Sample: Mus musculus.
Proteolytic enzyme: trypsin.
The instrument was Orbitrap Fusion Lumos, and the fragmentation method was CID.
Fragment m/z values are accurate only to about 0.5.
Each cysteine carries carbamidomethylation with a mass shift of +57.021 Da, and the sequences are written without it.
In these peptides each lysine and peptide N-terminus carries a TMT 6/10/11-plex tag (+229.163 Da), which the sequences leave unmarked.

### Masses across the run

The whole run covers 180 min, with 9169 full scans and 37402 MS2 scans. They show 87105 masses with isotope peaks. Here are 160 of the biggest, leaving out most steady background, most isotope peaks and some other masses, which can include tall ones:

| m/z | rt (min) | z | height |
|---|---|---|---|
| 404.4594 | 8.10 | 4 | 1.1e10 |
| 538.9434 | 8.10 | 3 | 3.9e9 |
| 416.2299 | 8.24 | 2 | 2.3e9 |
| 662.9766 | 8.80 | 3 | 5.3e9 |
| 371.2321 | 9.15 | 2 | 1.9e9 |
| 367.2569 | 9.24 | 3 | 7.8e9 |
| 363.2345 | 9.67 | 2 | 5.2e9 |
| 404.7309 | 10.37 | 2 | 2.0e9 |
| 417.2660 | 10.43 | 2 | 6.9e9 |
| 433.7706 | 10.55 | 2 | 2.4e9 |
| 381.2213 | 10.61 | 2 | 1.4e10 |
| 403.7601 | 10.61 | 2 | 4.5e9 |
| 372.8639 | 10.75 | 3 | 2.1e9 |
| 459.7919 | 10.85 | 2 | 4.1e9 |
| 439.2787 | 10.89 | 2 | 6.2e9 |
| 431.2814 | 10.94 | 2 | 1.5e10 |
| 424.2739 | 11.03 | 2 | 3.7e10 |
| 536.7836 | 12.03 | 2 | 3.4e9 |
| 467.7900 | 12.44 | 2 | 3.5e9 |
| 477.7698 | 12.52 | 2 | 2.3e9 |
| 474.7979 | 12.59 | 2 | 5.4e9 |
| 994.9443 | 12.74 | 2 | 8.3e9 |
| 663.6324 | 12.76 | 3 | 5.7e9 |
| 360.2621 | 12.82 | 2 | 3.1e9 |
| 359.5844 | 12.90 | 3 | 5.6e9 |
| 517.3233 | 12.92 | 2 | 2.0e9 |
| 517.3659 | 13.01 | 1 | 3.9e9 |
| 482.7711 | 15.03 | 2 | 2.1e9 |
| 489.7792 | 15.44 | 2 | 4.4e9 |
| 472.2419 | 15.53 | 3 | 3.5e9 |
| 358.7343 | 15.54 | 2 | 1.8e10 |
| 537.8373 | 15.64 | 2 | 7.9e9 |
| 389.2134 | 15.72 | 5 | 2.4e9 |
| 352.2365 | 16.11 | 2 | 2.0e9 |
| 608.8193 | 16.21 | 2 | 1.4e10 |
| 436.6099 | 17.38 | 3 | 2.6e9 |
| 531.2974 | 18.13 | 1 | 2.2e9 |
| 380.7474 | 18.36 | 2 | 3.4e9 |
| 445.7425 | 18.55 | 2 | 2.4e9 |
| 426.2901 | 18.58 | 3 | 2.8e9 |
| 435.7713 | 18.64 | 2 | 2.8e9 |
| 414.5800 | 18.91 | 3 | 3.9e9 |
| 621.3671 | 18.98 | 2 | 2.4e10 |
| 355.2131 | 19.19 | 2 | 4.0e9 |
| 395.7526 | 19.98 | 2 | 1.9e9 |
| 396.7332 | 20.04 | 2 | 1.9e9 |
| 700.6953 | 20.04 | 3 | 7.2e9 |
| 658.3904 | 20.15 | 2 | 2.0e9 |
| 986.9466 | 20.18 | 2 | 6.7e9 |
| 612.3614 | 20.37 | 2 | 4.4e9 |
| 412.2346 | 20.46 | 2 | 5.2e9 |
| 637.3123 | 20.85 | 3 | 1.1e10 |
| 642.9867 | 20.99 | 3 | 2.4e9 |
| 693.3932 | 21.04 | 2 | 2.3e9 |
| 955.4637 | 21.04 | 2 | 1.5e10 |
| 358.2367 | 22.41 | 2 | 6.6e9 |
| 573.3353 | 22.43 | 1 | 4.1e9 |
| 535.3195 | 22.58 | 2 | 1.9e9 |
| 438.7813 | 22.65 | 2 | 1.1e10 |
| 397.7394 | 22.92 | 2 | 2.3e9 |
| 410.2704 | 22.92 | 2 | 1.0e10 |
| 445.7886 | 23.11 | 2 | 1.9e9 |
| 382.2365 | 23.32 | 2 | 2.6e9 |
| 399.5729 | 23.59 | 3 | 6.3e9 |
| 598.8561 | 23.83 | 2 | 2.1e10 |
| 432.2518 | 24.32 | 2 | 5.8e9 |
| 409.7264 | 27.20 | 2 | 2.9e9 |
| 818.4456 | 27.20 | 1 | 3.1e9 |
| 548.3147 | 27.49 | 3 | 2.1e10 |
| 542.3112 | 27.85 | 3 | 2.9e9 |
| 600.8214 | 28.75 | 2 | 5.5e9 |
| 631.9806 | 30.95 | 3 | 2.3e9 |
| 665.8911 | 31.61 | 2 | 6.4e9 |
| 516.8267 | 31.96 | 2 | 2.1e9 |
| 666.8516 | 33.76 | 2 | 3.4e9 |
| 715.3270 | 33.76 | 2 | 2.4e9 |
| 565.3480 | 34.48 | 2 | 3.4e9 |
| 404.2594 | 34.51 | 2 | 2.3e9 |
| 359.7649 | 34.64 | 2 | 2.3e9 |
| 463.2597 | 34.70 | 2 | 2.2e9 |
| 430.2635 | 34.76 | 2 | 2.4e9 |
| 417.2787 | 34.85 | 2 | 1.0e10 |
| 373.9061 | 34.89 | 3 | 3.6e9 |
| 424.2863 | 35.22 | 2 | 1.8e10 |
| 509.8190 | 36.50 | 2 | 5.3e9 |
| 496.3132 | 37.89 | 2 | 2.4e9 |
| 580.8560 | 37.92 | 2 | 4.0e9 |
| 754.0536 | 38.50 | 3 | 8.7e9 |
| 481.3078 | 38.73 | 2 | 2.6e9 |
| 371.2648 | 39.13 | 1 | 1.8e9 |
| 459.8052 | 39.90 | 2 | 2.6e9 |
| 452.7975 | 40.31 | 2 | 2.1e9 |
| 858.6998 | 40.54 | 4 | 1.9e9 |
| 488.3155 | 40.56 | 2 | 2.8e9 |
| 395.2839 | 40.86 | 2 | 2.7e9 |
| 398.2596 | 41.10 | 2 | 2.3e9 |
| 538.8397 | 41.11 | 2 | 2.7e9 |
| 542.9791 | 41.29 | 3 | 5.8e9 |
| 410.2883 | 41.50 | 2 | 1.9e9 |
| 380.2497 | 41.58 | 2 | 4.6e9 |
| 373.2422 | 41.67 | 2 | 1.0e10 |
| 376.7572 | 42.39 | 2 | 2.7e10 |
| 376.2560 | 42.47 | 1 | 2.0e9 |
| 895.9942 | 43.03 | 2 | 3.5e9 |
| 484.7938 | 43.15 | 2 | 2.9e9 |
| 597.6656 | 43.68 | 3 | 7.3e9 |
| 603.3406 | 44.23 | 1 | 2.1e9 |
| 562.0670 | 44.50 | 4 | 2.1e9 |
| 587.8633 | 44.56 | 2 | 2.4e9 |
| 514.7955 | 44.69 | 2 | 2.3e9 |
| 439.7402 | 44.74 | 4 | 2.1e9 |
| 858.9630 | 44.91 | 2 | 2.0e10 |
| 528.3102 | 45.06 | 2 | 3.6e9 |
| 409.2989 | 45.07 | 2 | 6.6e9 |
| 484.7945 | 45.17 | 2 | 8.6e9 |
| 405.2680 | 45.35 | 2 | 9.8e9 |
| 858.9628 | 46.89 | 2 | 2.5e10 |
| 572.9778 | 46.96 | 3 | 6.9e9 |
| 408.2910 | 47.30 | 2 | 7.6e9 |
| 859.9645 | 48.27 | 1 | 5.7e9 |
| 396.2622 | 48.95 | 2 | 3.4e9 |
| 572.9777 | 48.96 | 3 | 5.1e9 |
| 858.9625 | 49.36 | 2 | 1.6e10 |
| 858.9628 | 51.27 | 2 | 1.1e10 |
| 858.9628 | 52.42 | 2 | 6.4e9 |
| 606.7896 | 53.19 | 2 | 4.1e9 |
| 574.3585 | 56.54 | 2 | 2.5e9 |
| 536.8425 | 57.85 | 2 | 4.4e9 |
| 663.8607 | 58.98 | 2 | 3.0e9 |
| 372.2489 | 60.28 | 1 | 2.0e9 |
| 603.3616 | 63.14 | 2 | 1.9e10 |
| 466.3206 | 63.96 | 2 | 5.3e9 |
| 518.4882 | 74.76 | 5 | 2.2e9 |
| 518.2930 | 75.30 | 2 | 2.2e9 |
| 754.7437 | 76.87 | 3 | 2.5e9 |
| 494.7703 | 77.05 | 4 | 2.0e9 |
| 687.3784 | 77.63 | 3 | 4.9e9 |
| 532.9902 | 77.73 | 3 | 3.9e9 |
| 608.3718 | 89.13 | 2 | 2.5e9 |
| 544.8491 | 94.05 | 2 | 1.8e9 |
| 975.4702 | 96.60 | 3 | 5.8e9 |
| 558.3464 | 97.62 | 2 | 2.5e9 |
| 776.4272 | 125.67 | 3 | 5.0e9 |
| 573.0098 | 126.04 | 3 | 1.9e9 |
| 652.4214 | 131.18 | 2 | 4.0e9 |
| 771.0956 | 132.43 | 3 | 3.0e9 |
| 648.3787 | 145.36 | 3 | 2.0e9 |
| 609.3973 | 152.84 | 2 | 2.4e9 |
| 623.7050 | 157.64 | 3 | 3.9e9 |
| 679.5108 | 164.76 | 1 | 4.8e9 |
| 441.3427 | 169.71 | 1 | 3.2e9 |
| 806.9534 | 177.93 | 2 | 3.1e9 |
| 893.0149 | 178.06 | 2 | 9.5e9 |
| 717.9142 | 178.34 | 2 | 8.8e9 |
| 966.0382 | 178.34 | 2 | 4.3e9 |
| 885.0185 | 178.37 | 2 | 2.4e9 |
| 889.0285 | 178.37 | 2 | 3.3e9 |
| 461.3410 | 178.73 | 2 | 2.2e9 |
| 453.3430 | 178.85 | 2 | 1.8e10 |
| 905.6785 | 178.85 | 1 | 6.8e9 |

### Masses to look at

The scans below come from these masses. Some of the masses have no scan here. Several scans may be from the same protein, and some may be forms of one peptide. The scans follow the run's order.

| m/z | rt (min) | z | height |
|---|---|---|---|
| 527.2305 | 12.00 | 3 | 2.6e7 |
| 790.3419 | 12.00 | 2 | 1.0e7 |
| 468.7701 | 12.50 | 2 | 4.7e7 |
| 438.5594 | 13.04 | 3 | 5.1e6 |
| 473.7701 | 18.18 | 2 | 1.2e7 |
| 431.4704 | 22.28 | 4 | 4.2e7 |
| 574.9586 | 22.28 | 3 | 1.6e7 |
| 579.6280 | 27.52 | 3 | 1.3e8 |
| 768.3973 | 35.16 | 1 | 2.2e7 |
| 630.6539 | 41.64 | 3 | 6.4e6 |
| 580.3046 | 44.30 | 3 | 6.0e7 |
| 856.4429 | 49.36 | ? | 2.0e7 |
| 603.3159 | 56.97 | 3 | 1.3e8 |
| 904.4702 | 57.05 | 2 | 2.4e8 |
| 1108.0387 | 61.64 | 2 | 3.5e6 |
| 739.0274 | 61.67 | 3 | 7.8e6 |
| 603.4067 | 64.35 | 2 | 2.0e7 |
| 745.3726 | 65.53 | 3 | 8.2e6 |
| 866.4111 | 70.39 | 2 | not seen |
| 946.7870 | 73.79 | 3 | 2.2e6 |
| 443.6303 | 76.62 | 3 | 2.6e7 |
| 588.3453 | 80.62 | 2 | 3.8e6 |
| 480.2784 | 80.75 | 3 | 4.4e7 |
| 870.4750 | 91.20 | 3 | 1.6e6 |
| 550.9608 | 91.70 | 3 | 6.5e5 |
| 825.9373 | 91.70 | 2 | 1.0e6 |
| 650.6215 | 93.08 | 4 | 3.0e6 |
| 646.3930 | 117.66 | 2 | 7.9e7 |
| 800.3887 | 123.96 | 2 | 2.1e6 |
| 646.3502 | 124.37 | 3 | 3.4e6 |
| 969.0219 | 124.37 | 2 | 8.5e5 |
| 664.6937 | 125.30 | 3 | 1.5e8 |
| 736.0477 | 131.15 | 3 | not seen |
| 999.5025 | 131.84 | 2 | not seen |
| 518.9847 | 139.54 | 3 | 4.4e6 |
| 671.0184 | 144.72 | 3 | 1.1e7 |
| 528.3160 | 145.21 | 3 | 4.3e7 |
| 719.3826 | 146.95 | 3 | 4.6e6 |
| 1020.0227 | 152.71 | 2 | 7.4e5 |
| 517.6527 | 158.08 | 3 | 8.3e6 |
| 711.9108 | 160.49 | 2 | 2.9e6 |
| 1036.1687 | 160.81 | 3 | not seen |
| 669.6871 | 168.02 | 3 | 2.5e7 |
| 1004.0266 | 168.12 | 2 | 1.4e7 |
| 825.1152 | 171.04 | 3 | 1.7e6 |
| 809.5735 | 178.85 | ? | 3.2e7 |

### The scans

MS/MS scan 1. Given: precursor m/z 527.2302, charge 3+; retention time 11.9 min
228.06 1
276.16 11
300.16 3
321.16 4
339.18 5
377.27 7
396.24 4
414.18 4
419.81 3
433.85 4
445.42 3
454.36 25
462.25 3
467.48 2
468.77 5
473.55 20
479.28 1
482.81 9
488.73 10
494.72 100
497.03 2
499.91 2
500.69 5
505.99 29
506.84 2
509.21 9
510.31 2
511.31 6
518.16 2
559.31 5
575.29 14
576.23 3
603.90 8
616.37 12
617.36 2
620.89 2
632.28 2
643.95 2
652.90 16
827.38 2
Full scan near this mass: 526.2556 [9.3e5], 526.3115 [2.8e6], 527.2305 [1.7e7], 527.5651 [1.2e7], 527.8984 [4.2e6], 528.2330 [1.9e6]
Rank 1: EM(ox)S(ph)PGHGPGETR (strong)
Peak labels: 276.16 y2 +TR, 559.31 y5 +PGE, 616.37 y6 +G, 377.27 y7^2 +H, 454.36 y9^2 +PG, 482.81 b6^2, 652.90 b10^2, 488.73 y10-H3PO4^2, 575.29 b3-H3PO4, 433.85 b6-H3PO4^2, 473.55 b6-H2O^2, 603.90 b10-H3PO4^2, 494.72 prec-H3PO4^3, 576.23 b3-H3PO4 iso1, 617.36 y6 iso1

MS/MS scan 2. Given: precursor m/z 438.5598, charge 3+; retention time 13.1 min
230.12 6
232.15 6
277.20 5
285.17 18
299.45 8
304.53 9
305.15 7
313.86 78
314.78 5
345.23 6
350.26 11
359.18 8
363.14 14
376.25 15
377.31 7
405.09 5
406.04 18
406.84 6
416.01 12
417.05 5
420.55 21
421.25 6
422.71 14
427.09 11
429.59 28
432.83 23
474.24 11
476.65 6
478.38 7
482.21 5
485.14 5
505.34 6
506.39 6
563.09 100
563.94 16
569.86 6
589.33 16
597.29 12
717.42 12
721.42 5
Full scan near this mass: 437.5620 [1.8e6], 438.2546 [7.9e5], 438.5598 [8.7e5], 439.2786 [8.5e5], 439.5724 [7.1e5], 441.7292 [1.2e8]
Rank 1: ETHQDELGR (very strong)
Peak labels: 232.15 y2 +GR, 345.23 y3 +L, 474.24 y4 +E, 589.33 y5 +D, 717.42 y6 +Q, 478.38 y8^2 +TH, 597.29 b3 +ETH, 363.14 b4^2 +Q, 420.55 b5^2 +D, 485.14 b6^2 +E, 350.26 y6-H2O^2, 432.83 prec-H2O^3

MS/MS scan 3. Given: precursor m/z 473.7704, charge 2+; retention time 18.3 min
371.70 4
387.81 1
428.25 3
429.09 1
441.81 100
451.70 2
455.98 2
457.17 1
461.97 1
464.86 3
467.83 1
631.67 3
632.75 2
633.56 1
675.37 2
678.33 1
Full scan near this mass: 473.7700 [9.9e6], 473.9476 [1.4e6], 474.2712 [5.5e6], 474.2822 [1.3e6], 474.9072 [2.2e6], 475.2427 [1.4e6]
Rank 1: GM(ox)AAVPR (moderate)
Peak labels: 464.86 prec-H2O^2

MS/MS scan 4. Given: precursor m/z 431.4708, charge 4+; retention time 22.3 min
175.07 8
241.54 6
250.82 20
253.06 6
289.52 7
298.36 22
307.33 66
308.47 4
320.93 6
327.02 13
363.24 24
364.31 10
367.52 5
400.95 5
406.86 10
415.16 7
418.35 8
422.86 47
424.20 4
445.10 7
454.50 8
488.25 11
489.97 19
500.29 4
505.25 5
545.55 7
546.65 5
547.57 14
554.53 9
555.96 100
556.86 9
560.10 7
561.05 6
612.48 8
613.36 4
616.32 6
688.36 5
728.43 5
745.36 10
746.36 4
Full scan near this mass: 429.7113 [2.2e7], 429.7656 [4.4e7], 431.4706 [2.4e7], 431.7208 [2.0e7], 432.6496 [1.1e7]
Rank 1: EEQELHDIHSTR (very strong)
Peak labels: 175.07 y1 +R, 363.24 y3 +ST, 500.29 y4 +H, 250.82 y4^2, 307.33 y5^2 +I, 489.97 y8^2 +LHD, 327.02 y8^3, 554.53 y9^2 +E, 488.25 b2 +EE, 616.32 b3 +Q, 745.36 b4 +E, 555.96 b7^2 +LHD, 612.48 b8^2 +I, 746.36 b4 iso1

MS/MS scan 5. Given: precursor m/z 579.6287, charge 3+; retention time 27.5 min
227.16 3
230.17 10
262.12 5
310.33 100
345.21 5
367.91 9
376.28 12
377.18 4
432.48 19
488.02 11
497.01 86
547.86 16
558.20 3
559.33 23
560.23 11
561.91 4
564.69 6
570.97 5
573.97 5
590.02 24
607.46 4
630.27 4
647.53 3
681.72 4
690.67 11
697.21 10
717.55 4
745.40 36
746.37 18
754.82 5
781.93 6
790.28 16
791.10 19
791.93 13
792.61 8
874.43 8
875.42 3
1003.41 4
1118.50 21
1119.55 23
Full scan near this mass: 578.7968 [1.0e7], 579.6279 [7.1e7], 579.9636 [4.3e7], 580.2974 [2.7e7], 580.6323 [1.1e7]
Rank 1: DVDADEEDSRK (very strong)
Peak labels: 376.28 y1 +K, 310.33 y3^2 +SR, 367.91 y4^2 +D, 432.48 y5^2 +E, 497.01 y6^2 +E, 590.02 y8^2 +AD, 647.53 y9^2 +D, 697.21 y10^2 +V, 345.21 b1 +D, 559.33 b3 +VD, 630.27 b4 +A, 745.40 b5 +D, 874.43 b6 +E, 1003.41 b7 +E, 1118.50 b8 +D, 488.02 y6-H2O^2, 573.97 prec-H2O^3, 377.18 y1 iso1, 746.37 b5 iso1, 875.42 b6 iso1

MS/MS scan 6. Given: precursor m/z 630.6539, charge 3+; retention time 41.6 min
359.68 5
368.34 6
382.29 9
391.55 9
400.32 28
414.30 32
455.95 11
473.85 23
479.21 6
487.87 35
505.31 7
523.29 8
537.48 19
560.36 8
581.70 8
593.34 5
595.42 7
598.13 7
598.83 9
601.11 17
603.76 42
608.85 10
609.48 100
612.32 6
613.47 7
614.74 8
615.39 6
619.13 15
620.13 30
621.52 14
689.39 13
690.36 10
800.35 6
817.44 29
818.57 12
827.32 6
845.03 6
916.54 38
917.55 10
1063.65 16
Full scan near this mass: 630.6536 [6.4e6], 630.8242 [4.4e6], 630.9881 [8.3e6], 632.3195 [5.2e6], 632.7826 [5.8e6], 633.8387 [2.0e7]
Rank 1: QAM(ox)NHFVQENGTLR (strong)
Peak labels: 560.36 y5, 689.39 y6 +E, 817.44 y7 +Q, 916.54 y8 +V, 1063.65 y9 +F, 827.32 b5, 414.30 b5^2, 487.87 b6^2 +F, 537.48 b7^2 +V, 400.32 y7-H2O^2, 523.29 y9-H2O^2, 601.11 y10^2 or b8^2, 818.57 y7 iso1, 917.55 y8 iso1

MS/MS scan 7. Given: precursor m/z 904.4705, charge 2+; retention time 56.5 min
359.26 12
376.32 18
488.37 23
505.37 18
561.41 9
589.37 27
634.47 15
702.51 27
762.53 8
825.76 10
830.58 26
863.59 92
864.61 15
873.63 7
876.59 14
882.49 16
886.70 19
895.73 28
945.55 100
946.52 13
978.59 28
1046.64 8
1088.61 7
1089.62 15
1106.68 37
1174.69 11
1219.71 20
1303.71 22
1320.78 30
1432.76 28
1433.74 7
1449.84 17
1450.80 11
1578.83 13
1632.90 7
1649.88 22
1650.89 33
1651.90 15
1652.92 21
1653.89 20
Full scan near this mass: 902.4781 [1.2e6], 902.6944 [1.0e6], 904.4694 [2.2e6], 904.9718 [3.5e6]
Rank 1: EETIQDTQEEK (very strong)
Peak labels: 376.32 y1 +K, 505.37 y2 +E, 634.47 y3 +E, 762.53 y4 +Q, 863.59 y5 +T, 978.59 y6 +D, 1106.68 y7 +Q, 1219.71 y8 +I, 1320.78 y9 +T, 1449.84 y10 +E, 359.26 b1 +E, 488.37 b2 +E, 589.37 b3 +T, 702.51 b4 +I, 830.58 b5 +Q, 945.55 b6 +D, 1046.64 b7 +T, 1174.69 b8 +Q, 1303.71 b9 +E, 1432.76 b10 +E, 1088.61 y7-H2O, 1089.62 y7-NH3, 561.41 a3, 895.73 prec-H2O^2, 864.61 y5 iso1, 946.52 b6 iso1, 1433.74 b10 iso1, 1450.80 y10 iso1

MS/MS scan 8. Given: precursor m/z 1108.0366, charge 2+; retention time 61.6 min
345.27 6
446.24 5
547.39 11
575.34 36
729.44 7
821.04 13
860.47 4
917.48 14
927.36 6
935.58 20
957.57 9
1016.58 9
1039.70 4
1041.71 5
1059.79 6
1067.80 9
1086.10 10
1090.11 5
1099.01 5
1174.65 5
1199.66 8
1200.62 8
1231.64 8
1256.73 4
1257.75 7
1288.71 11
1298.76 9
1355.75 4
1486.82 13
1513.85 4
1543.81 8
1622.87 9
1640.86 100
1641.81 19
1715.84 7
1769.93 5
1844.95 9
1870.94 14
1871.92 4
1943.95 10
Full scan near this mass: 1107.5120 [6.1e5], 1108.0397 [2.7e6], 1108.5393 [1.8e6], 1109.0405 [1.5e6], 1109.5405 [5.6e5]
Rank 1: DTEPGPTGGGTVGSSGEEVPR (very strong)
Peak labels: 860.47 y8, 917.48 y9 +G, 1016.58 y10 +V, 1174.65 y12 +GT, 1231.64 y13 +G, 1288.71 y14 +G, 1486.82 y16 +PT, 1543.81 y17 +G, 1640.86 y18 +P, 821.04 y18^2, 1769.93 y19 +E, 1870.94 y20 +T, 345.27 b1 +D, 446.24 b2 +T, 575.34 b3 +E, 729.44 b5 +PG, 1041.71 b9, 1199.66 b11 +GT, 1298.76 b12 +V, 1355.75 b13 +G, 1715.84 b17, 1844.95 b18 +E, 1943.95 b19 +V, 1622.87 y18-H2O, 547.39 a3, 1099.01 prec-H2O^2, 1641.81 y18 iso1, 1871.92 y20 iso1

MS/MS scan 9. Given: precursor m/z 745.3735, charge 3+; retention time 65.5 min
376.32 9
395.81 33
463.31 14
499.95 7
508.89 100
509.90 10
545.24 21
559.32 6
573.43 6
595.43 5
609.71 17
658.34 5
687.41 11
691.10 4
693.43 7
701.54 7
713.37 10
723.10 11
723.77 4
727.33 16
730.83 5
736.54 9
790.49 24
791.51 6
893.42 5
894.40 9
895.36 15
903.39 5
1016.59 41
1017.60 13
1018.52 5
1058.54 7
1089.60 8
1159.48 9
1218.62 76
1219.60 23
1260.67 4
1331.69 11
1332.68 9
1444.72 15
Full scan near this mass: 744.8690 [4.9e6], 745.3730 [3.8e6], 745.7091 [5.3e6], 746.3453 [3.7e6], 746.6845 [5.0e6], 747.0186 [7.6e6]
Rank 1: TEVQTDDAEPEPTESK (very strong)
Peak labels: 376.32 y1 +K, 463.31 y2 +S, 693.43 y4 +TE, 790.49 y5 +P, 395.81 y5^2, 1016.59 y7 +PE, 508.89 y7^2, 573.43 y8^2 +E, 1331.69 y10 +DA, 723.77 y11^2 +D, 559.32 b3 +TEV, 687.41 b4 +Q, 903.39 b6 +TD, 1089.60 b8 +DA, 545.24 b8^2, 1218.62 b9 +E, 609.71 b9^2, 658.34 b10^2 +P, 1444.72 b11 +E, 723.10 b11^2, 791.51 y5 iso1, 1017.60 y7 iso1, 1219.60 b9 iso1, 1332.68 y10 iso1

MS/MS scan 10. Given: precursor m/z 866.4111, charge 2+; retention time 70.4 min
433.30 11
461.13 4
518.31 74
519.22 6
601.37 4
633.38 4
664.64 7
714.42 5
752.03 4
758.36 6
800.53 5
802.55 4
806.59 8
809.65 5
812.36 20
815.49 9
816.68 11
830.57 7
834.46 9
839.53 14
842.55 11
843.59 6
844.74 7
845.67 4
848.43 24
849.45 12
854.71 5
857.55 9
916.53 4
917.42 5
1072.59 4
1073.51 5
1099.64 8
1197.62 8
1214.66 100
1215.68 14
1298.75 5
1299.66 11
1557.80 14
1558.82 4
Rank 1: ENQLQQEDPMDR (very strong)
Peak labels: 518.31 y4, 633.38 y5 +D, 601.37 b3 +ENQ, 714.42 b4 +L, 842.55 b5 +Q, 1099.64 b7 +QE, 1214.66 b8 +D, 1557.80 b11 +PMD, 1197.62 b8-NH3, 857.55 prec-H2O^2, 519.22 y4 iso1, 843.59 b5 iso1, 1215.68 b8 iso1, 1558.82 b11 iso1

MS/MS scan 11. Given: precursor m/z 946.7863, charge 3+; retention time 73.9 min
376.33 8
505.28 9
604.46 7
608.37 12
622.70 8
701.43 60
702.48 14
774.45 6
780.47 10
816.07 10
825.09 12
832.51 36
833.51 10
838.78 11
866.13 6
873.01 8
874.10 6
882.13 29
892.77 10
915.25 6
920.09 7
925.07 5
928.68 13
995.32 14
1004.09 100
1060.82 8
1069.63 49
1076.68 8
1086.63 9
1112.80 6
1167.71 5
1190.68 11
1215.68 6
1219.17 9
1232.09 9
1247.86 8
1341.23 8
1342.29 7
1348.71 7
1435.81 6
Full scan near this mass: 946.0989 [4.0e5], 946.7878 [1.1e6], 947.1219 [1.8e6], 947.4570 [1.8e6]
Rank 1: DRNENEVESTSSANEDMPVEK (very strong)
Peak labels: 376.33 y1 +K, 505.28 y2 +E, 604.46 y3 +V, 701.43 y4 +P, 832.51 y5 +M, 1076.68 y7 +ED, 1190.68 y8 +N, 1348.71 y10 +SA, 1435.81 y11 +S, 1112.80 y18^2, 1247.86 y20^2 +RN, 1086.63 b7, 1215.68 b8 +E, 608.37 b8^2, 825.09 b13^2, 882.13 b14^2 +N, 1004.09 b16^2 +ED, 1069.63 b17^2 +M, 1167.71 b19^2 +PV, 1232.09 b20^2 +E, 780.47 b12-H2O^2, 816.07 b13-H2O^2, 873.01 b14-H2O^2, 833.51 y5 iso1

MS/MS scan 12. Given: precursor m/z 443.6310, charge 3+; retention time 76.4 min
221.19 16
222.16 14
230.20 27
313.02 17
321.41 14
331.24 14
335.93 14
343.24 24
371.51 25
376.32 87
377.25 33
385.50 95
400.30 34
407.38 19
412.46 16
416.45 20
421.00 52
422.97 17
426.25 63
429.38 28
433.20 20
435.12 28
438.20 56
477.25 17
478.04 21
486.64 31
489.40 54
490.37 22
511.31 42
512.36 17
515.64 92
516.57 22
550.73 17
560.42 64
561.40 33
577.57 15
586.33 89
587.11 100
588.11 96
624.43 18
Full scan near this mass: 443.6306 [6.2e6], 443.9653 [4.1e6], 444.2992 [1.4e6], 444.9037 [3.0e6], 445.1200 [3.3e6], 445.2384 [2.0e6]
Rank 1: RAALQALK (strong)
Peak labels: 376.32 y1 +K, 489.40 y2 +L, 560.42 y3 +A, 321.41 b4^2, 385.50 b5^2 +Q, 421.00 b6^2 +A, 477.25 b7^2 +L, 429.38 a2, 490.37 y2 iso1

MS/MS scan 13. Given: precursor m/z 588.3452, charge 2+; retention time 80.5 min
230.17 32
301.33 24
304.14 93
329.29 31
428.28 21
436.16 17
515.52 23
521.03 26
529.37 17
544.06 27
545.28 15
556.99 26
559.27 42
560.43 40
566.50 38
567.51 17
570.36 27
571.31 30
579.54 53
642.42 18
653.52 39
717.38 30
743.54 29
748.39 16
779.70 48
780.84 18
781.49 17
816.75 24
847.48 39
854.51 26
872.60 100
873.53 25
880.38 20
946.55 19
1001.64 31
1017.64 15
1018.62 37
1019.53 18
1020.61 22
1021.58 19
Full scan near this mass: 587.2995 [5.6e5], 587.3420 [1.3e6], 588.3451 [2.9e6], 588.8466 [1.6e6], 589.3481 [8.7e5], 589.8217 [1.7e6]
Rank 1: VVTLTEER (very strong)
Peak labels: 304.14 y2 +ER, 748.39 y6, 847.48 y7 +V, 329.29 b1 +V, 428.28 b2 +V, 529.37 b3 +T, 642.42 b4 +L, 743.54 b5 +T, 872.60 b6 +E, 1001.64 b7 +E, 854.51 b6-H2O, 301.33 a1, 579.54 prec-H2O^2, 873.53 b6 iso1

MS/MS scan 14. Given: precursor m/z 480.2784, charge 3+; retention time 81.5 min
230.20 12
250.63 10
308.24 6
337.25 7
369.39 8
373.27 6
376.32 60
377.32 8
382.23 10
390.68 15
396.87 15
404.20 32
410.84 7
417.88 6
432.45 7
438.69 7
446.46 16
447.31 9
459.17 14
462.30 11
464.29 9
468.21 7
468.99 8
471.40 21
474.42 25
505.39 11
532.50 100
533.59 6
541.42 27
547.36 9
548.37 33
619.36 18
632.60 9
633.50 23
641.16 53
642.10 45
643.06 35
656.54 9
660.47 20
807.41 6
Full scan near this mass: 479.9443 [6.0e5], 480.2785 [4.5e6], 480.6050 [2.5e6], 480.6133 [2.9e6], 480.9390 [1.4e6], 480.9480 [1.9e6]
Rank 1: unidentified

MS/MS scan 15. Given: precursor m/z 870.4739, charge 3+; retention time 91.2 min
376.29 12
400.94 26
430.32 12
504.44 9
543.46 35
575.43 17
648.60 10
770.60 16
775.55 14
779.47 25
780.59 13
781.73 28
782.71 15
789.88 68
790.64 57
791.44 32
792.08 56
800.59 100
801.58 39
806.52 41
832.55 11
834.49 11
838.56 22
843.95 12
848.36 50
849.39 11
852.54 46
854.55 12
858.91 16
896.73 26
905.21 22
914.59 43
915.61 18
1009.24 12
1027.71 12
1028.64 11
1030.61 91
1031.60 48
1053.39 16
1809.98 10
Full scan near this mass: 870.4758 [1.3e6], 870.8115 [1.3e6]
Rank 1: QAASTSGPTPPASQALNPQAQK selected as M+1 (strong)
Peak labels: 376.29 y1 +K, 504.44 y2 +Q, 575.43 y3 +A, 800.59 y5 +PQ, 400.94 y5^2, 914.59 y6 +N, 1027.71 y7 +L, 789.88 y13^2, 775.55 b6, 832.55 b7 +G, 1030.61 b9 +PT, 648.60 b12^2 +PPA, 848.36 b16^2, 905.21 b17^2 +N, 1053.39 b20^2 +PQA, 801.58 y5 iso1, 915.61 y6 iso1, 1031.60 b9 iso1

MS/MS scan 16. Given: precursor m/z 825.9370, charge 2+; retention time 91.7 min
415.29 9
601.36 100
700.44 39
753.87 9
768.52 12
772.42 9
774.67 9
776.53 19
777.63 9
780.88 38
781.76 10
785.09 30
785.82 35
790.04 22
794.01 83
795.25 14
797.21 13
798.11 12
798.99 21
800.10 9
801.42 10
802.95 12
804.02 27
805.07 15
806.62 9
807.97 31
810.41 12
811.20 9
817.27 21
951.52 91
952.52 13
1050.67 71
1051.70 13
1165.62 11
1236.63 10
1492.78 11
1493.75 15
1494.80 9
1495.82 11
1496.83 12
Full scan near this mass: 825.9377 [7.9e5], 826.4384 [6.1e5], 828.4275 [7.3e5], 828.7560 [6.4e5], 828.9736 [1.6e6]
Rank 1: GQADVPFCGNK (very strong)
Peak labels: 951.52 y6, 1050.67 y7 +V, 1165.62 y8 +D, 1236.63 y9 +A, 415.29 b2 +GQ, 601.36 b4 +AD, 700.44 b5 +V, 817.27 prec-H2O^2, 952.52 y6 iso1, 1051.70 y7 iso1

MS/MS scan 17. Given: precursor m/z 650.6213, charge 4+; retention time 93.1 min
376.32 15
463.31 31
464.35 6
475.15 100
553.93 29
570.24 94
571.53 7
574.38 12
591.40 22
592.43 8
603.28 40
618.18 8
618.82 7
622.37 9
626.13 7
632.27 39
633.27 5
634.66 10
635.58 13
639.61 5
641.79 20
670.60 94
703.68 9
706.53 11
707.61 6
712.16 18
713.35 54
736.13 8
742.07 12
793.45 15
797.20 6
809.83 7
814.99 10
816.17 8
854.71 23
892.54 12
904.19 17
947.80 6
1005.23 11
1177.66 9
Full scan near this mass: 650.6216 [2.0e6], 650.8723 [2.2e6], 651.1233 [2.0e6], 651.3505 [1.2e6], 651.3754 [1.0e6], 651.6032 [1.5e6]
Rank 1: QRPLEKPDGLDVSDQSK (very strong)
Peak labels: 376.32 y1 +K, 463.31 y2 +S, 591.40 y3 +Q, 793.45 y5 +SD, 892.54 y6 +V, 1177.66 y9 +GLD, 712.16 b8^2, 475.15 b8^3, 797.20 b10^2 +GL, 854.71 b11^2 +D, 570.24 b11^3, 904.19 b12^2 +V, 603.28 b12^3, 947.80 b13^2 +S, 632.27 b13^3, 1005.23 b14^2 +D, 670.60 b14^3, 713.35 b15^3 +Q, 574.38 y3-NH3, 706.53 y4 or b4-H2O, 742.07 b16^3 or y16-H2O^3, 464.35 y2 iso1, 592.43 y3 iso1

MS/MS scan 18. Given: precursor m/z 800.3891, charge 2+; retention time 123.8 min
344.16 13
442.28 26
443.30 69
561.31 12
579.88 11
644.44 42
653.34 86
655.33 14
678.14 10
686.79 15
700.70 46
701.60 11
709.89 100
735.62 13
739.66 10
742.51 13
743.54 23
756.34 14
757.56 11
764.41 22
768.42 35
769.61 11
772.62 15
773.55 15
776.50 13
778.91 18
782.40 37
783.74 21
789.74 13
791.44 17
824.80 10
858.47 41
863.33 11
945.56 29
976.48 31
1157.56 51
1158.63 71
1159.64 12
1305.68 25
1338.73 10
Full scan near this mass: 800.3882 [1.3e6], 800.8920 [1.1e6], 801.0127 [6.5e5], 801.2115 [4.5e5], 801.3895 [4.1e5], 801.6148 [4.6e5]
Rank 1: NVPCGTSGGVM(ox)IY (very strong)
Peak labels: 442.28 y3 +M(ox)IY, 655.33 y6 +GGV, 742.51 y7 +S, 1157.56 y11, 344.16 b1 +N, 443.30 b2 +V, 858.47 b6, 945.56 b7 +S, 1158.63 b10 +GGV, 1305.68 b11 +M(ox), 791.44 prec-H2O^2, 1159.64 b10 iso1

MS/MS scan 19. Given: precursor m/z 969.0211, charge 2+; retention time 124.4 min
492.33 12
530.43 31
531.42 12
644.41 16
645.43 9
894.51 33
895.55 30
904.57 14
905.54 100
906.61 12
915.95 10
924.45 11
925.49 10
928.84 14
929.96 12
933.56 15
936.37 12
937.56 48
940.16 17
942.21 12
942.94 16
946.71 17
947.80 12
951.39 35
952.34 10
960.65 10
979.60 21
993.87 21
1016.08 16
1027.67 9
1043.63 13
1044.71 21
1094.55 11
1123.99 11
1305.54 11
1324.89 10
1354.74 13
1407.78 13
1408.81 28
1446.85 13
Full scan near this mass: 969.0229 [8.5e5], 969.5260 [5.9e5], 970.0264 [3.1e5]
Rank 1: FDTSVDQASINPGK (strong)
Peak labels: 530.43 y3 +PGK, 644.41 y4 +N, 1043.63 y8, 492.33 b2 +FD, 894.51 b6, 1407.78 b11, 531.42 y3 iso1

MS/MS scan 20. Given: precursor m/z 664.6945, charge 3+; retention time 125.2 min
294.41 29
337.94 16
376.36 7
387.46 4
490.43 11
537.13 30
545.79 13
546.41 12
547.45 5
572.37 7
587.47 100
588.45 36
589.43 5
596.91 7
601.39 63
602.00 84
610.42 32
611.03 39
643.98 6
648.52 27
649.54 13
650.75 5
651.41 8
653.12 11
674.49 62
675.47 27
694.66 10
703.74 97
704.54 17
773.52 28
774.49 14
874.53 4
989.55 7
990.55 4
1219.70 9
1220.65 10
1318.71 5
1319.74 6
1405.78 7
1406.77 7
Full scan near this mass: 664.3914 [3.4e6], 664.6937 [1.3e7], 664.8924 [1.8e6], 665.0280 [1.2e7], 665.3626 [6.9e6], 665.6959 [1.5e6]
Rank 1: VFATPEDTEVSPNK (very strong)
Peak labels: 376.36 y1 +K, 490.43 y2 +N, 587.47 y3 +P, 294.41 y3^2, 674.49 y4 +S, 337.94 y4^2, 773.52 y5 +V, 387.46 y5^2, 547.45 b3 +VFA, 648.52 b4 +T, 874.53 b6 +PE, 989.55 b7 +D, 545.79 b8^2 +T, 1219.70 b9 +E, 610.42 b9^2, 1318.71 b10 +V, 1405.78 b11 +S, 703.74 b11^2, 537.13 b8-H2O^2, 601.39 b9-H2O^2, 694.66 b11-H2O^2, 588.45 y3 iso1, 649.54 b4 iso1, 675.47 y4 iso1, 774.49 y5 iso1, 990.55 b7 iso1, 1406.77 b11 iso1

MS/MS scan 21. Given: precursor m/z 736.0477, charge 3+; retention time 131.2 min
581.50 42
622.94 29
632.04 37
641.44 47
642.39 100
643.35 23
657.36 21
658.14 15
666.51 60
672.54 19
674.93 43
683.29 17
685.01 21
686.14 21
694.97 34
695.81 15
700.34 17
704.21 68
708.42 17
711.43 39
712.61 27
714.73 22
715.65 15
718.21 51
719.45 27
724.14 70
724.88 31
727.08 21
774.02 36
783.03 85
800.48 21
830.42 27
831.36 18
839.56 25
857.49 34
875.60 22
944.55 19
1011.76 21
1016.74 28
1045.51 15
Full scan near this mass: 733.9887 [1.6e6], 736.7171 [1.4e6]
Rank 1: EAAW(kyn)AITNATSGGTPEQIR (very weak)
Peak labels: 642.39 y5, 800.48 y7 +GT, 857.49 y8 +G, 944.55 y9 +S, 1045.51 y10 +T, 666.51 y13^2 +TNA, 875.60 b6, 581.50 b9^2 +TNA, 632.04 b10^2 +T, 704.21 b12^2 +SG, 783.03 b14^2 +GT, 1016.74 b18^2, 839.56 y8-H2O, 622.94 b10-H2O^2, 694.97 b12-H2O^2, 774.02 b14-H2O^2, 643.35 y5 iso1

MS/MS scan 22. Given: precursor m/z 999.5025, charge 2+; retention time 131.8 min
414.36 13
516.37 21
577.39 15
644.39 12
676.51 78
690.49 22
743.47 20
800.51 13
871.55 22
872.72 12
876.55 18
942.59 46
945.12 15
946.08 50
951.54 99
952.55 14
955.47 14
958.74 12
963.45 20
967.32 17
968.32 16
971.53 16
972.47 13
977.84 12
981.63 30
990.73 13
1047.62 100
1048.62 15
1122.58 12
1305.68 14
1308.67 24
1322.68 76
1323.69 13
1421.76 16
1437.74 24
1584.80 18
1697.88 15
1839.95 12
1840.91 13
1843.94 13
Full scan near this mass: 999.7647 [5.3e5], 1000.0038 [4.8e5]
Rank 1: ALFDCDGNGELSNK (very strong)
Peak labels: 577.39 y3 +SNK, 690.49 y4 +L, 876.55 y6 +GE, 1047.62 y8 +GN, 1322.68 y10 +CD, 1437.74 y11 +D, 1584.80 y12 +F, 1697.88 y13 +L, 414.36 b2 +AL, 676.51 b4 +FD, 951.54 b6 +CD, 1122.58 b8 +GN, 1308.67 b10 +GE, 1421.76 b11 +L, 1305.68 y10-NH3, 952.55 b6 iso1, 1048.62 y8 iso1, 1323.69 y10 iso1

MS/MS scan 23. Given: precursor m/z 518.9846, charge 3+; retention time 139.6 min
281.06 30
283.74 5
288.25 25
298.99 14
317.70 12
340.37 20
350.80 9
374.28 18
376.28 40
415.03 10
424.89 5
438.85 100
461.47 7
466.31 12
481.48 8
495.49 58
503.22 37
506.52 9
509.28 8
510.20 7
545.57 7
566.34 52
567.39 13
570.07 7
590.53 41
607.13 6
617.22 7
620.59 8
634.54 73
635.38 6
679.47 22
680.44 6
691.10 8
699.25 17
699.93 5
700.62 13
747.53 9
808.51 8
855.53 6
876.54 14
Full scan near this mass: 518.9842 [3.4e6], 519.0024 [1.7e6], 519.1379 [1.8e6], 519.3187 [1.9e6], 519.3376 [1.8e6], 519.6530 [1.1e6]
Rank 1: HVPALELW(kyn)K (strong)
Peak labels: 376.28 y1 +K, 566.34 y2 +W(kyn), 283.74 y2^2, 679.47 y3 +L, 340.37 y3^2, 808.51 y4 +E, 461.47 y5^2 +L, 545.57 y7^2 +PA, 466.31 b2 +HV, 634.54 b4 +PA, 317.70 b4^2, 747.53 b5 +L, 374.28 b5^2, 876.54 b6 +E, 438.85 b6^2, 495.49 b7^2 +L, 590.53 b8^2 +W(kyn), 567.39 y2 iso1, 635.38 b4 iso1, 680.44 y3 iso1

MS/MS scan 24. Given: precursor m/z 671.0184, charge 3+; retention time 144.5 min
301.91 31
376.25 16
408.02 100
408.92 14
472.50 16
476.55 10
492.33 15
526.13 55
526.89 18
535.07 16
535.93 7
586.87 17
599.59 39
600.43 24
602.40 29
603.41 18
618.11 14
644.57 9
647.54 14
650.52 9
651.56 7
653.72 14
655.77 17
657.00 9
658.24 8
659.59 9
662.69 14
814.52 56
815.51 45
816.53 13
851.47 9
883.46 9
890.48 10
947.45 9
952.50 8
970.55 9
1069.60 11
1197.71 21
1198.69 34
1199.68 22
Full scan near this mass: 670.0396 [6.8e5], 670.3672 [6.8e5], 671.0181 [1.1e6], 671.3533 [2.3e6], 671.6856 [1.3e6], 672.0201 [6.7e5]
Rank 1: YLW(kyn)DASVEPDPEK (strong)
Peak labels: 376.25 y1 +K, 602.40 y3 +PE, 301.91 y3^2, 814.52 y5 +PD, 408.02 y5^2, 472.50 y6^2 +E, 535.07 b7^2, 1197.71 b8 +E, 599.59 b8^2, 952.50 b6-NH3, 476.55 b6-H2O^2, 526.13 b7-H2O^2

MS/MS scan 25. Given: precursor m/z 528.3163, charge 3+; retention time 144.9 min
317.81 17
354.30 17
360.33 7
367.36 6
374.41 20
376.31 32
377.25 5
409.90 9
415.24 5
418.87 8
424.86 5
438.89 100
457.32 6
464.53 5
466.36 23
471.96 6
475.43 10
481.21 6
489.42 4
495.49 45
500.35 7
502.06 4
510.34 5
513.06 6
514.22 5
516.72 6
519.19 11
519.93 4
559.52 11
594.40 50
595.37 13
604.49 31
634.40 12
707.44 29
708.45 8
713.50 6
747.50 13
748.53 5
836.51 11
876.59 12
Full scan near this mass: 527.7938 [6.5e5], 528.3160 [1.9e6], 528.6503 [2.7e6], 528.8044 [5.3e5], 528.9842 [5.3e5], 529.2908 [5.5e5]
Relative to scan 23, this peptide measures about 28.00 Da heavier. Shared peaks include that scan's b4, b4^2, b5, b5^2, b6, b6^2, b7^2 and y1. Shifted by that mass, divided by the ion's charge: scan 23's b8^2 to 604.49, y2 to 594.40, y3 to 707.44, y3^2 to 354.30, y4 to 836.51.
Rank 1: HVPALELW(diox)K (strong)
Peak labels: 376.31 y1 +K, 594.40 y2 +W(diox), 707.44 y3 +L, 354.30 y3^2, 836.51 y4 +E, 418.87 y4^2, 475.43 y5^2 +L, 559.52 y7^2 +PA, 367.36 b1 +H, 466.36 b2 +V, 634.40 b4 +PA, 317.81 b4^2, 747.50 b5 +L, 374.41 b5^2, 876.59 b6 +E, 438.89 b6^2, 495.49 b7^2 +L, 604.49 b8^2 +W(diox), 409.90 y4-H2O^2, 377.25 y1 iso1, 595.37 y2 iso1, 708.45 y3 iso1, 748.53 b5 iso1

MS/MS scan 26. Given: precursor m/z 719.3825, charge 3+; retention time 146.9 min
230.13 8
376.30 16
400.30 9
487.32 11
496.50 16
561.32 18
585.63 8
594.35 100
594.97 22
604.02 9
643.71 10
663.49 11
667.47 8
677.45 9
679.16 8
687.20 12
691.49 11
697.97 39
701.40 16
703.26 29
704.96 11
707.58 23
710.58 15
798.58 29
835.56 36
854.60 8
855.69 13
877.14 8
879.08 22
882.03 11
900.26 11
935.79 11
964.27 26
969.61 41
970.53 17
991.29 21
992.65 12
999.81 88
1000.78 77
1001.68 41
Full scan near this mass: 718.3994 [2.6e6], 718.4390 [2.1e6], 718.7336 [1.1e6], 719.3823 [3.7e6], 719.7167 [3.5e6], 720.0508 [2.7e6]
Rank 1: GLSPAQADSQFLENAK plus a sodium ion in place of a proton (+21.982 Da), site not determined (strong)
Peak labels: 376.30 y1 +K, 561.32 y3 +NA, 687.20 y10^2, 835.56 y13^2 +PAQ, 879.08 y14^2 +S, 935.79 y15^2 +L, 400.30 b2 +GL, 487.32 b3 +S, 854.60 b7, 991.29 b8 +D(na), 496.50 b8^2, 604.02 b10^2 +SQ, 677.45 b11^2 +F, 798.58 b13^2 +LE, 855.69 b14^2 +N, 679.16 y10-NH3^2, 594.97 b10-H2O^2, 882.03 b15-H2O^2

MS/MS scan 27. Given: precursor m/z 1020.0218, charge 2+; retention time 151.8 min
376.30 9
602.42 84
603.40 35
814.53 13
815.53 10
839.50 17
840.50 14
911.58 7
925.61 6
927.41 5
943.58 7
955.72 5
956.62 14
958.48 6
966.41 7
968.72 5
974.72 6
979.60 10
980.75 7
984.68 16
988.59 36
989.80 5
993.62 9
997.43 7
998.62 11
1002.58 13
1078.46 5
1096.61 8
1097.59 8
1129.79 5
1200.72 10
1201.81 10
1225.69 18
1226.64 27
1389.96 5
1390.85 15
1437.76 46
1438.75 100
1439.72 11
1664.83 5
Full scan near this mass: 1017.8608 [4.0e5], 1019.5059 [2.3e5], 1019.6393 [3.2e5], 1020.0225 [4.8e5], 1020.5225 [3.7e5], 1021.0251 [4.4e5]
Against scan 24, this peptide measures about 28.00 Da heavier. Recurring here: scan 24's y1, y3 and y5. Moved by the same mass: that scan's b8 to 1225.69.
Rank 1: YLW(diox)DASVEPDPEK (strong)
Peak labels: 376.30 y1 +K, 602.42 y3 +PE, 814.53 y5 +PD, 943.58 y6 +E, 1129.79 y8 +SV, 1200.72 y9 +A, 839.50 b4, 997.43 b6 +AS, 1096.61 b7 +V, 1225.69 b8 +E, 1437.76 b10 +PD, 925.61 y6-H2O, 979.60 b6-H2O, 603.40 y3 iso1, 980.75 b6-H2O iso1

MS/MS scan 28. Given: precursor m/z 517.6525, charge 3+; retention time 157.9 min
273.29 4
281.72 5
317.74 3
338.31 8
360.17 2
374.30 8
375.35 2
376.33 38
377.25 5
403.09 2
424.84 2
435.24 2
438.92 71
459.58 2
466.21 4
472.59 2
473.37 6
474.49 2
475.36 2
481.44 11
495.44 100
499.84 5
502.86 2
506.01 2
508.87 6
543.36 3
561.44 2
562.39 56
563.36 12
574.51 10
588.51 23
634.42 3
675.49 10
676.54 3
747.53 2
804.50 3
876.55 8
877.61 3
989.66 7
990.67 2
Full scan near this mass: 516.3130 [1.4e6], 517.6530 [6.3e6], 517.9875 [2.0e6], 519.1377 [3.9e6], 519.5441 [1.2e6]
Relative to scan 23, this peptide measures about 4.00 Da lighter. Shared peaks include scan 23's b4, b4^2, b5, b5^2, b6, b6^2, b7^2 and y1. Shifted by that mass, divided by the ion's charge: scan 23's b8^2 to 588.51, y2 to 562.39, y2^2 to 281.72, y3 to 675.49, y3^2 to 338.31.
Rank 1: HVPALELWK (very strong)
Peak labels: 376.33 y1 +K, 562.39 y2 +W, 281.72 y2^2, 675.49 y3 +L, 338.31 y3^2, 804.50 y4 +E, 543.36 y7^2 +PAL, 466.21 b2 +HV, 634.42 b4 +PA, 317.74 b4^2, 747.53 b5 +L, 374.30 b5^2, 876.55 b6 +E, 438.92 b6^2, 989.66 b7 +L, 495.44 b7^2, 588.51 b8^2 +W, 377.25 y1 iso1, 676.54 y3 iso1, 877.61 b6 iso1, 990.67 b7 iso1

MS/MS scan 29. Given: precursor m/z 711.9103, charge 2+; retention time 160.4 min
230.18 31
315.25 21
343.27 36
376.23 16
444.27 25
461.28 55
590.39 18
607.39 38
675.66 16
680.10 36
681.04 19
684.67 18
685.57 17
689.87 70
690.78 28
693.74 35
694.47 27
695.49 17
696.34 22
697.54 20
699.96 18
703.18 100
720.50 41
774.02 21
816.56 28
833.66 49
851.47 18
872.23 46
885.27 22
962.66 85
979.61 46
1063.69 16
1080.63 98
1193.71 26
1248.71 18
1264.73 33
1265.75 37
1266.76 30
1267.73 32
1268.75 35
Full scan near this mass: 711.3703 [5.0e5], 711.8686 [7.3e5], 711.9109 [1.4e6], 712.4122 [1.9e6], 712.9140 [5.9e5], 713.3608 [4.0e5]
Rank 1: LTYLLETQGR (very strong)
Peak labels: 461.28 y4, 590.39 y5 +E, 816.56 y7 +LL, 979.61 y8 +Y, 1080.63 y9 +T, 343.27 b1 +L, 607.39 b3 +TY, 720.50 b4 +L, 833.66 b5 +L, 962.66 b6 +E, 1063.69 b7 +T, 1248.71 b9 +QG, 315.25 a1, 444.27 b2 or y4-NH3, 703.18 prec-H2O^2

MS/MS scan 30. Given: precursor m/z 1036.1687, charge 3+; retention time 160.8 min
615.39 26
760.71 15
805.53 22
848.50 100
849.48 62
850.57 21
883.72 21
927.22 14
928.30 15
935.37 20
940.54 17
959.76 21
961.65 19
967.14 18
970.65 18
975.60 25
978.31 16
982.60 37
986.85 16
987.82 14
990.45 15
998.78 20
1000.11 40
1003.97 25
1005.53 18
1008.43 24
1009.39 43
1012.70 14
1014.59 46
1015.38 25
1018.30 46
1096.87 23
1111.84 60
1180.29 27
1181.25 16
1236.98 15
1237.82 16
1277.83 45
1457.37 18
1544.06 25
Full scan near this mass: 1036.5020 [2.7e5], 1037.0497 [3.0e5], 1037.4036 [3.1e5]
Rank 1: unassigned

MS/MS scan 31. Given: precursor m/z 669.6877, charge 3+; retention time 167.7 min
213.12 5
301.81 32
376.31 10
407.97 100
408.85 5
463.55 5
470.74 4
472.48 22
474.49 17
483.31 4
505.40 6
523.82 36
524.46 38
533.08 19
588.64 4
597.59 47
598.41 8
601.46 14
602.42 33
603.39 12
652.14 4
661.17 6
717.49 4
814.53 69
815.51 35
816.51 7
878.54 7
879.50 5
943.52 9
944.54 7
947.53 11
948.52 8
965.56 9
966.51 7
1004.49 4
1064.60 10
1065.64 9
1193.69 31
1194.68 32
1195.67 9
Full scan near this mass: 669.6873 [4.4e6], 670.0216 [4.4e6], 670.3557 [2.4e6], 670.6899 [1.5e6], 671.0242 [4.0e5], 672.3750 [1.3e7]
Against scan 24, the neutral mass is about 3.99 Da lighter. Recurring here: that scan's y1, y3, y3^2, y5, y5^2 and y6^2. Moved by the same mass, divided by the ion's charge: scan 24's b7^2 to 533.08, b8 to 1193.69, b8^2 to 597.59.
Rank 1: YLWDASVEPDPEK (very strong)
Peak labels: 376.31 y1 +K, 505.40 y2 +E, 602.42 y3 +P, 301.81 y3^2, 717.49 y4 +D, 814.53 y5 +P, 407.97 y5^2, 943.52 y6 +E, 472.48 y6^2, 878.54 b5, 965.56 b6 +S, 483.31 b6^2, 1064.60 b7 +V, 533.08 b7^2, 1193.69 b8 +E, 597.59 b8^2, 947.53 b6-H2O, 474.49 b6-H2O^2, 523.82 b7-H2O^2, 603.39 y3 iso1, 815.51 y5 iso1, 948.52 b6-H2O iso1, 966.51 b6 iso1

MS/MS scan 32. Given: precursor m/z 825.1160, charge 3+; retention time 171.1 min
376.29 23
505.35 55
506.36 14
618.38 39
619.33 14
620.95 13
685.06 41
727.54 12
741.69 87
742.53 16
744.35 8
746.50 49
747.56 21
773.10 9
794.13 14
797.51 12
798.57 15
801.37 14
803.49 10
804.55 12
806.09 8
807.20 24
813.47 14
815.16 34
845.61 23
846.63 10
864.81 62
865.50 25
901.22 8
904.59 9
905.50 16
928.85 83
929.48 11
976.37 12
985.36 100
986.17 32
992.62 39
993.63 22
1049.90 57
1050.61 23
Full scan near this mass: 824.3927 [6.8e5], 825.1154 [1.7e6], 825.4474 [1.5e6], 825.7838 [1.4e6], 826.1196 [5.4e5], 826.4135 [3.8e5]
Rank 1: HSDGTPLTSDQIFVQLEK (very strong)
Peak labels: 376.29 y1 +K, 505.35 y2 +E, 618.38 y3 +L, 746.50 y4 +Q, 845.61 y5 +V, 992.62 y6 +F, 620.95 b10^2, 685.06 b11^2 +Q, 741.69 b12^2 +I, 815.16 b13^2 +F, 864.81 b14^2 +V, 928.85 b15^2 +Q, 985.36 b16^2 +L, 1049.90 b17^2 +E, 806.09 b13-H2O^2, 506.36 y2 iso1, 619.33 y3 iso1, 747.56 y4 iso1, 846.63 y5 iso1, 993.63 y6 iso1

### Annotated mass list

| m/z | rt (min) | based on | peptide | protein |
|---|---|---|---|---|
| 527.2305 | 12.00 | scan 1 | EM(ox)S(ph)PGHGPGETR | Epb41l2 |
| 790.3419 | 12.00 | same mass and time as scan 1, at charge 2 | EM(ox)S(ph)PGHGPGETR | Epb41l2 |
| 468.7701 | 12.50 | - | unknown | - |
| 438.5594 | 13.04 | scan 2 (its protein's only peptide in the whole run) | ETHQDELGR | Ccdc102a (rests on one peptide) |
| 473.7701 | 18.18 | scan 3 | GM(ox)AAVPR (uncertain) | Gad2, if the peptide is right |
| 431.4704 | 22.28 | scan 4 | EEQELHDIHSTR | Gpm6a |
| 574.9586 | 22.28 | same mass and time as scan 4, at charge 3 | EEQELHDIHSTR | Gpm6a |
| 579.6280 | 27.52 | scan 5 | DVDADEEDSRK | Eif2s2 |
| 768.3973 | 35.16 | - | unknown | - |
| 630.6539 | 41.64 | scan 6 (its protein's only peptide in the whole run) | QAM(ox)NHFVQENGTLR | Nectin4 (rests on one peptide) |
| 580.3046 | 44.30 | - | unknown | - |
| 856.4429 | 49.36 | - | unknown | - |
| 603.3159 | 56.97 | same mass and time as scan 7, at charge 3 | EETIQDTQEEK | Epb41l2 |
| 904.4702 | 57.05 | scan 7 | EETIQDTQEEK | Epb41l2 |
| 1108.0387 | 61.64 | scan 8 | DTEPGPTGGGTVGSSGEEVPR | Mtss2 |
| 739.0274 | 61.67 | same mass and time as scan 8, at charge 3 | DTEPGPTGGGTVGSSGEEVPR | Mtss2 |
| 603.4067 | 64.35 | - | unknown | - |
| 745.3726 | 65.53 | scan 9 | TEVQTDDAEPEPTESK | Crebbp |
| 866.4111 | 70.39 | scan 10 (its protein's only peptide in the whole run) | ENQLQQEDPMDR | Rabgap1l (rests on one peptide) |
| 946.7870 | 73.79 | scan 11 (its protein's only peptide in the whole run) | DRNENEVESTSSANEDMPVEK | Rxra (rests on one peptide) |
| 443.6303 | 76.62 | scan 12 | RAALQALK | Chmp4b (or a close relative) |
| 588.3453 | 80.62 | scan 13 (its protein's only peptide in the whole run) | VVTLTEER | Cox4i2 (rests on one peptide) |
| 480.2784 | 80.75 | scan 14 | unknown | - |
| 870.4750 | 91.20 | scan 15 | QAASTSGPTPPASQALNPQAQK selected as M+1 | Crebbp |
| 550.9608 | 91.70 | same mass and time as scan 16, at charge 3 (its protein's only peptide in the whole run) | GQADVPFCGNK | Cul9 (rests on one peptide) |
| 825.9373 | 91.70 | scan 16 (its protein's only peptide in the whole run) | GQADVPFCGNK | Cul9 (rests on one peptide) |
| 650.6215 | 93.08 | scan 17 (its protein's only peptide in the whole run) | QRPLEKPDGLDVSDQSK | Zcchc24 (rests on one peptide) |
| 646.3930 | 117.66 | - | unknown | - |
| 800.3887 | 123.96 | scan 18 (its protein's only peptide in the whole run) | NVPCGTSGGVM(ox)IY | Erlin1 (or a close relative) (rests on one peptide) |
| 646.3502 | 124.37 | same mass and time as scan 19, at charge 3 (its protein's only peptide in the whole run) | FDTSVDQASINPGK | Hk3 (rests on one peptide) |
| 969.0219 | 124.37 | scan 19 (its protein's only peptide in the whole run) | FDTSVDQASINPGK | Hk3 (rests on one peptide) |
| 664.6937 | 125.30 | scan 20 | VFATPEDTEVSPNK | Bcam |
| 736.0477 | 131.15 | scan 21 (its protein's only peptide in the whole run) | EAAW(kyn)AITNATSGGTPEQIR (only a guess) | Kpna6, if the peptide is right (rests on one peptide) |
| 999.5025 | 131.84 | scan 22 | ALFDCDGNGELSNK | Micu1 |
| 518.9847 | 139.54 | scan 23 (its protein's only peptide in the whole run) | HVPALELW(kyn)K | Grk1 (rests on one peptide) |
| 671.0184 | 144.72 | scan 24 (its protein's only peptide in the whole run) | YLW(kyn)DASVEPDPEK | Ndufb7 (rests on one peptide) |
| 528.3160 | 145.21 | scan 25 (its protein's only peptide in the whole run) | HVPALELW(diox)K | Grk1 (rests on one peptide) |
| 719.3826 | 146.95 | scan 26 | GLSPAQADSQFLENAK + a sodium ion in place of a proton (+21.982 Da) (site open) | Epb41l2 |
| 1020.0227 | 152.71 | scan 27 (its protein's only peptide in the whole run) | YLW(diox)DASVEPDPEK | Ndufb7 (rests on one peptide) |
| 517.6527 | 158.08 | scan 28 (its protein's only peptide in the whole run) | HVPALELWK | Grk1 (rests on one peptide) |
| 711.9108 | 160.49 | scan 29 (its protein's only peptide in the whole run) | LTYLLETQGR | Siglec1 (rests on one peptide) |
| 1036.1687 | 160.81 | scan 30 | unknown | - |
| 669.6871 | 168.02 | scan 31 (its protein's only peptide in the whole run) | YLWDASVEPDPEK | Ndufb7 (rests on one peptide) |
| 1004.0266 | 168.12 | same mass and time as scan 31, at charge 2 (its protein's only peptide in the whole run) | YLWDASVEPDPEK | Ndufb7 (rests on one peptide) |
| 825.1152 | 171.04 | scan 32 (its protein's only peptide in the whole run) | HSDGTPLTSDQIFVQLEK | Crat (rests on one peptide) |
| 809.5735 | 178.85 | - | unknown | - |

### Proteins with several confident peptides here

- Scans 1, 7 and 26: 3 peptides of Band 4.1-like protein 2 (Epb41l2, O70318). These scans cover residues 167-177, 377-392 and 696-707 of its 988 residues.
- Scans 9 and 15: 2 peptides of Histone lysine acetyltransferase CREBBP (Crebbp, P45481). These scans cover residues 135-156 and 1000-1015 of its 2441 residues.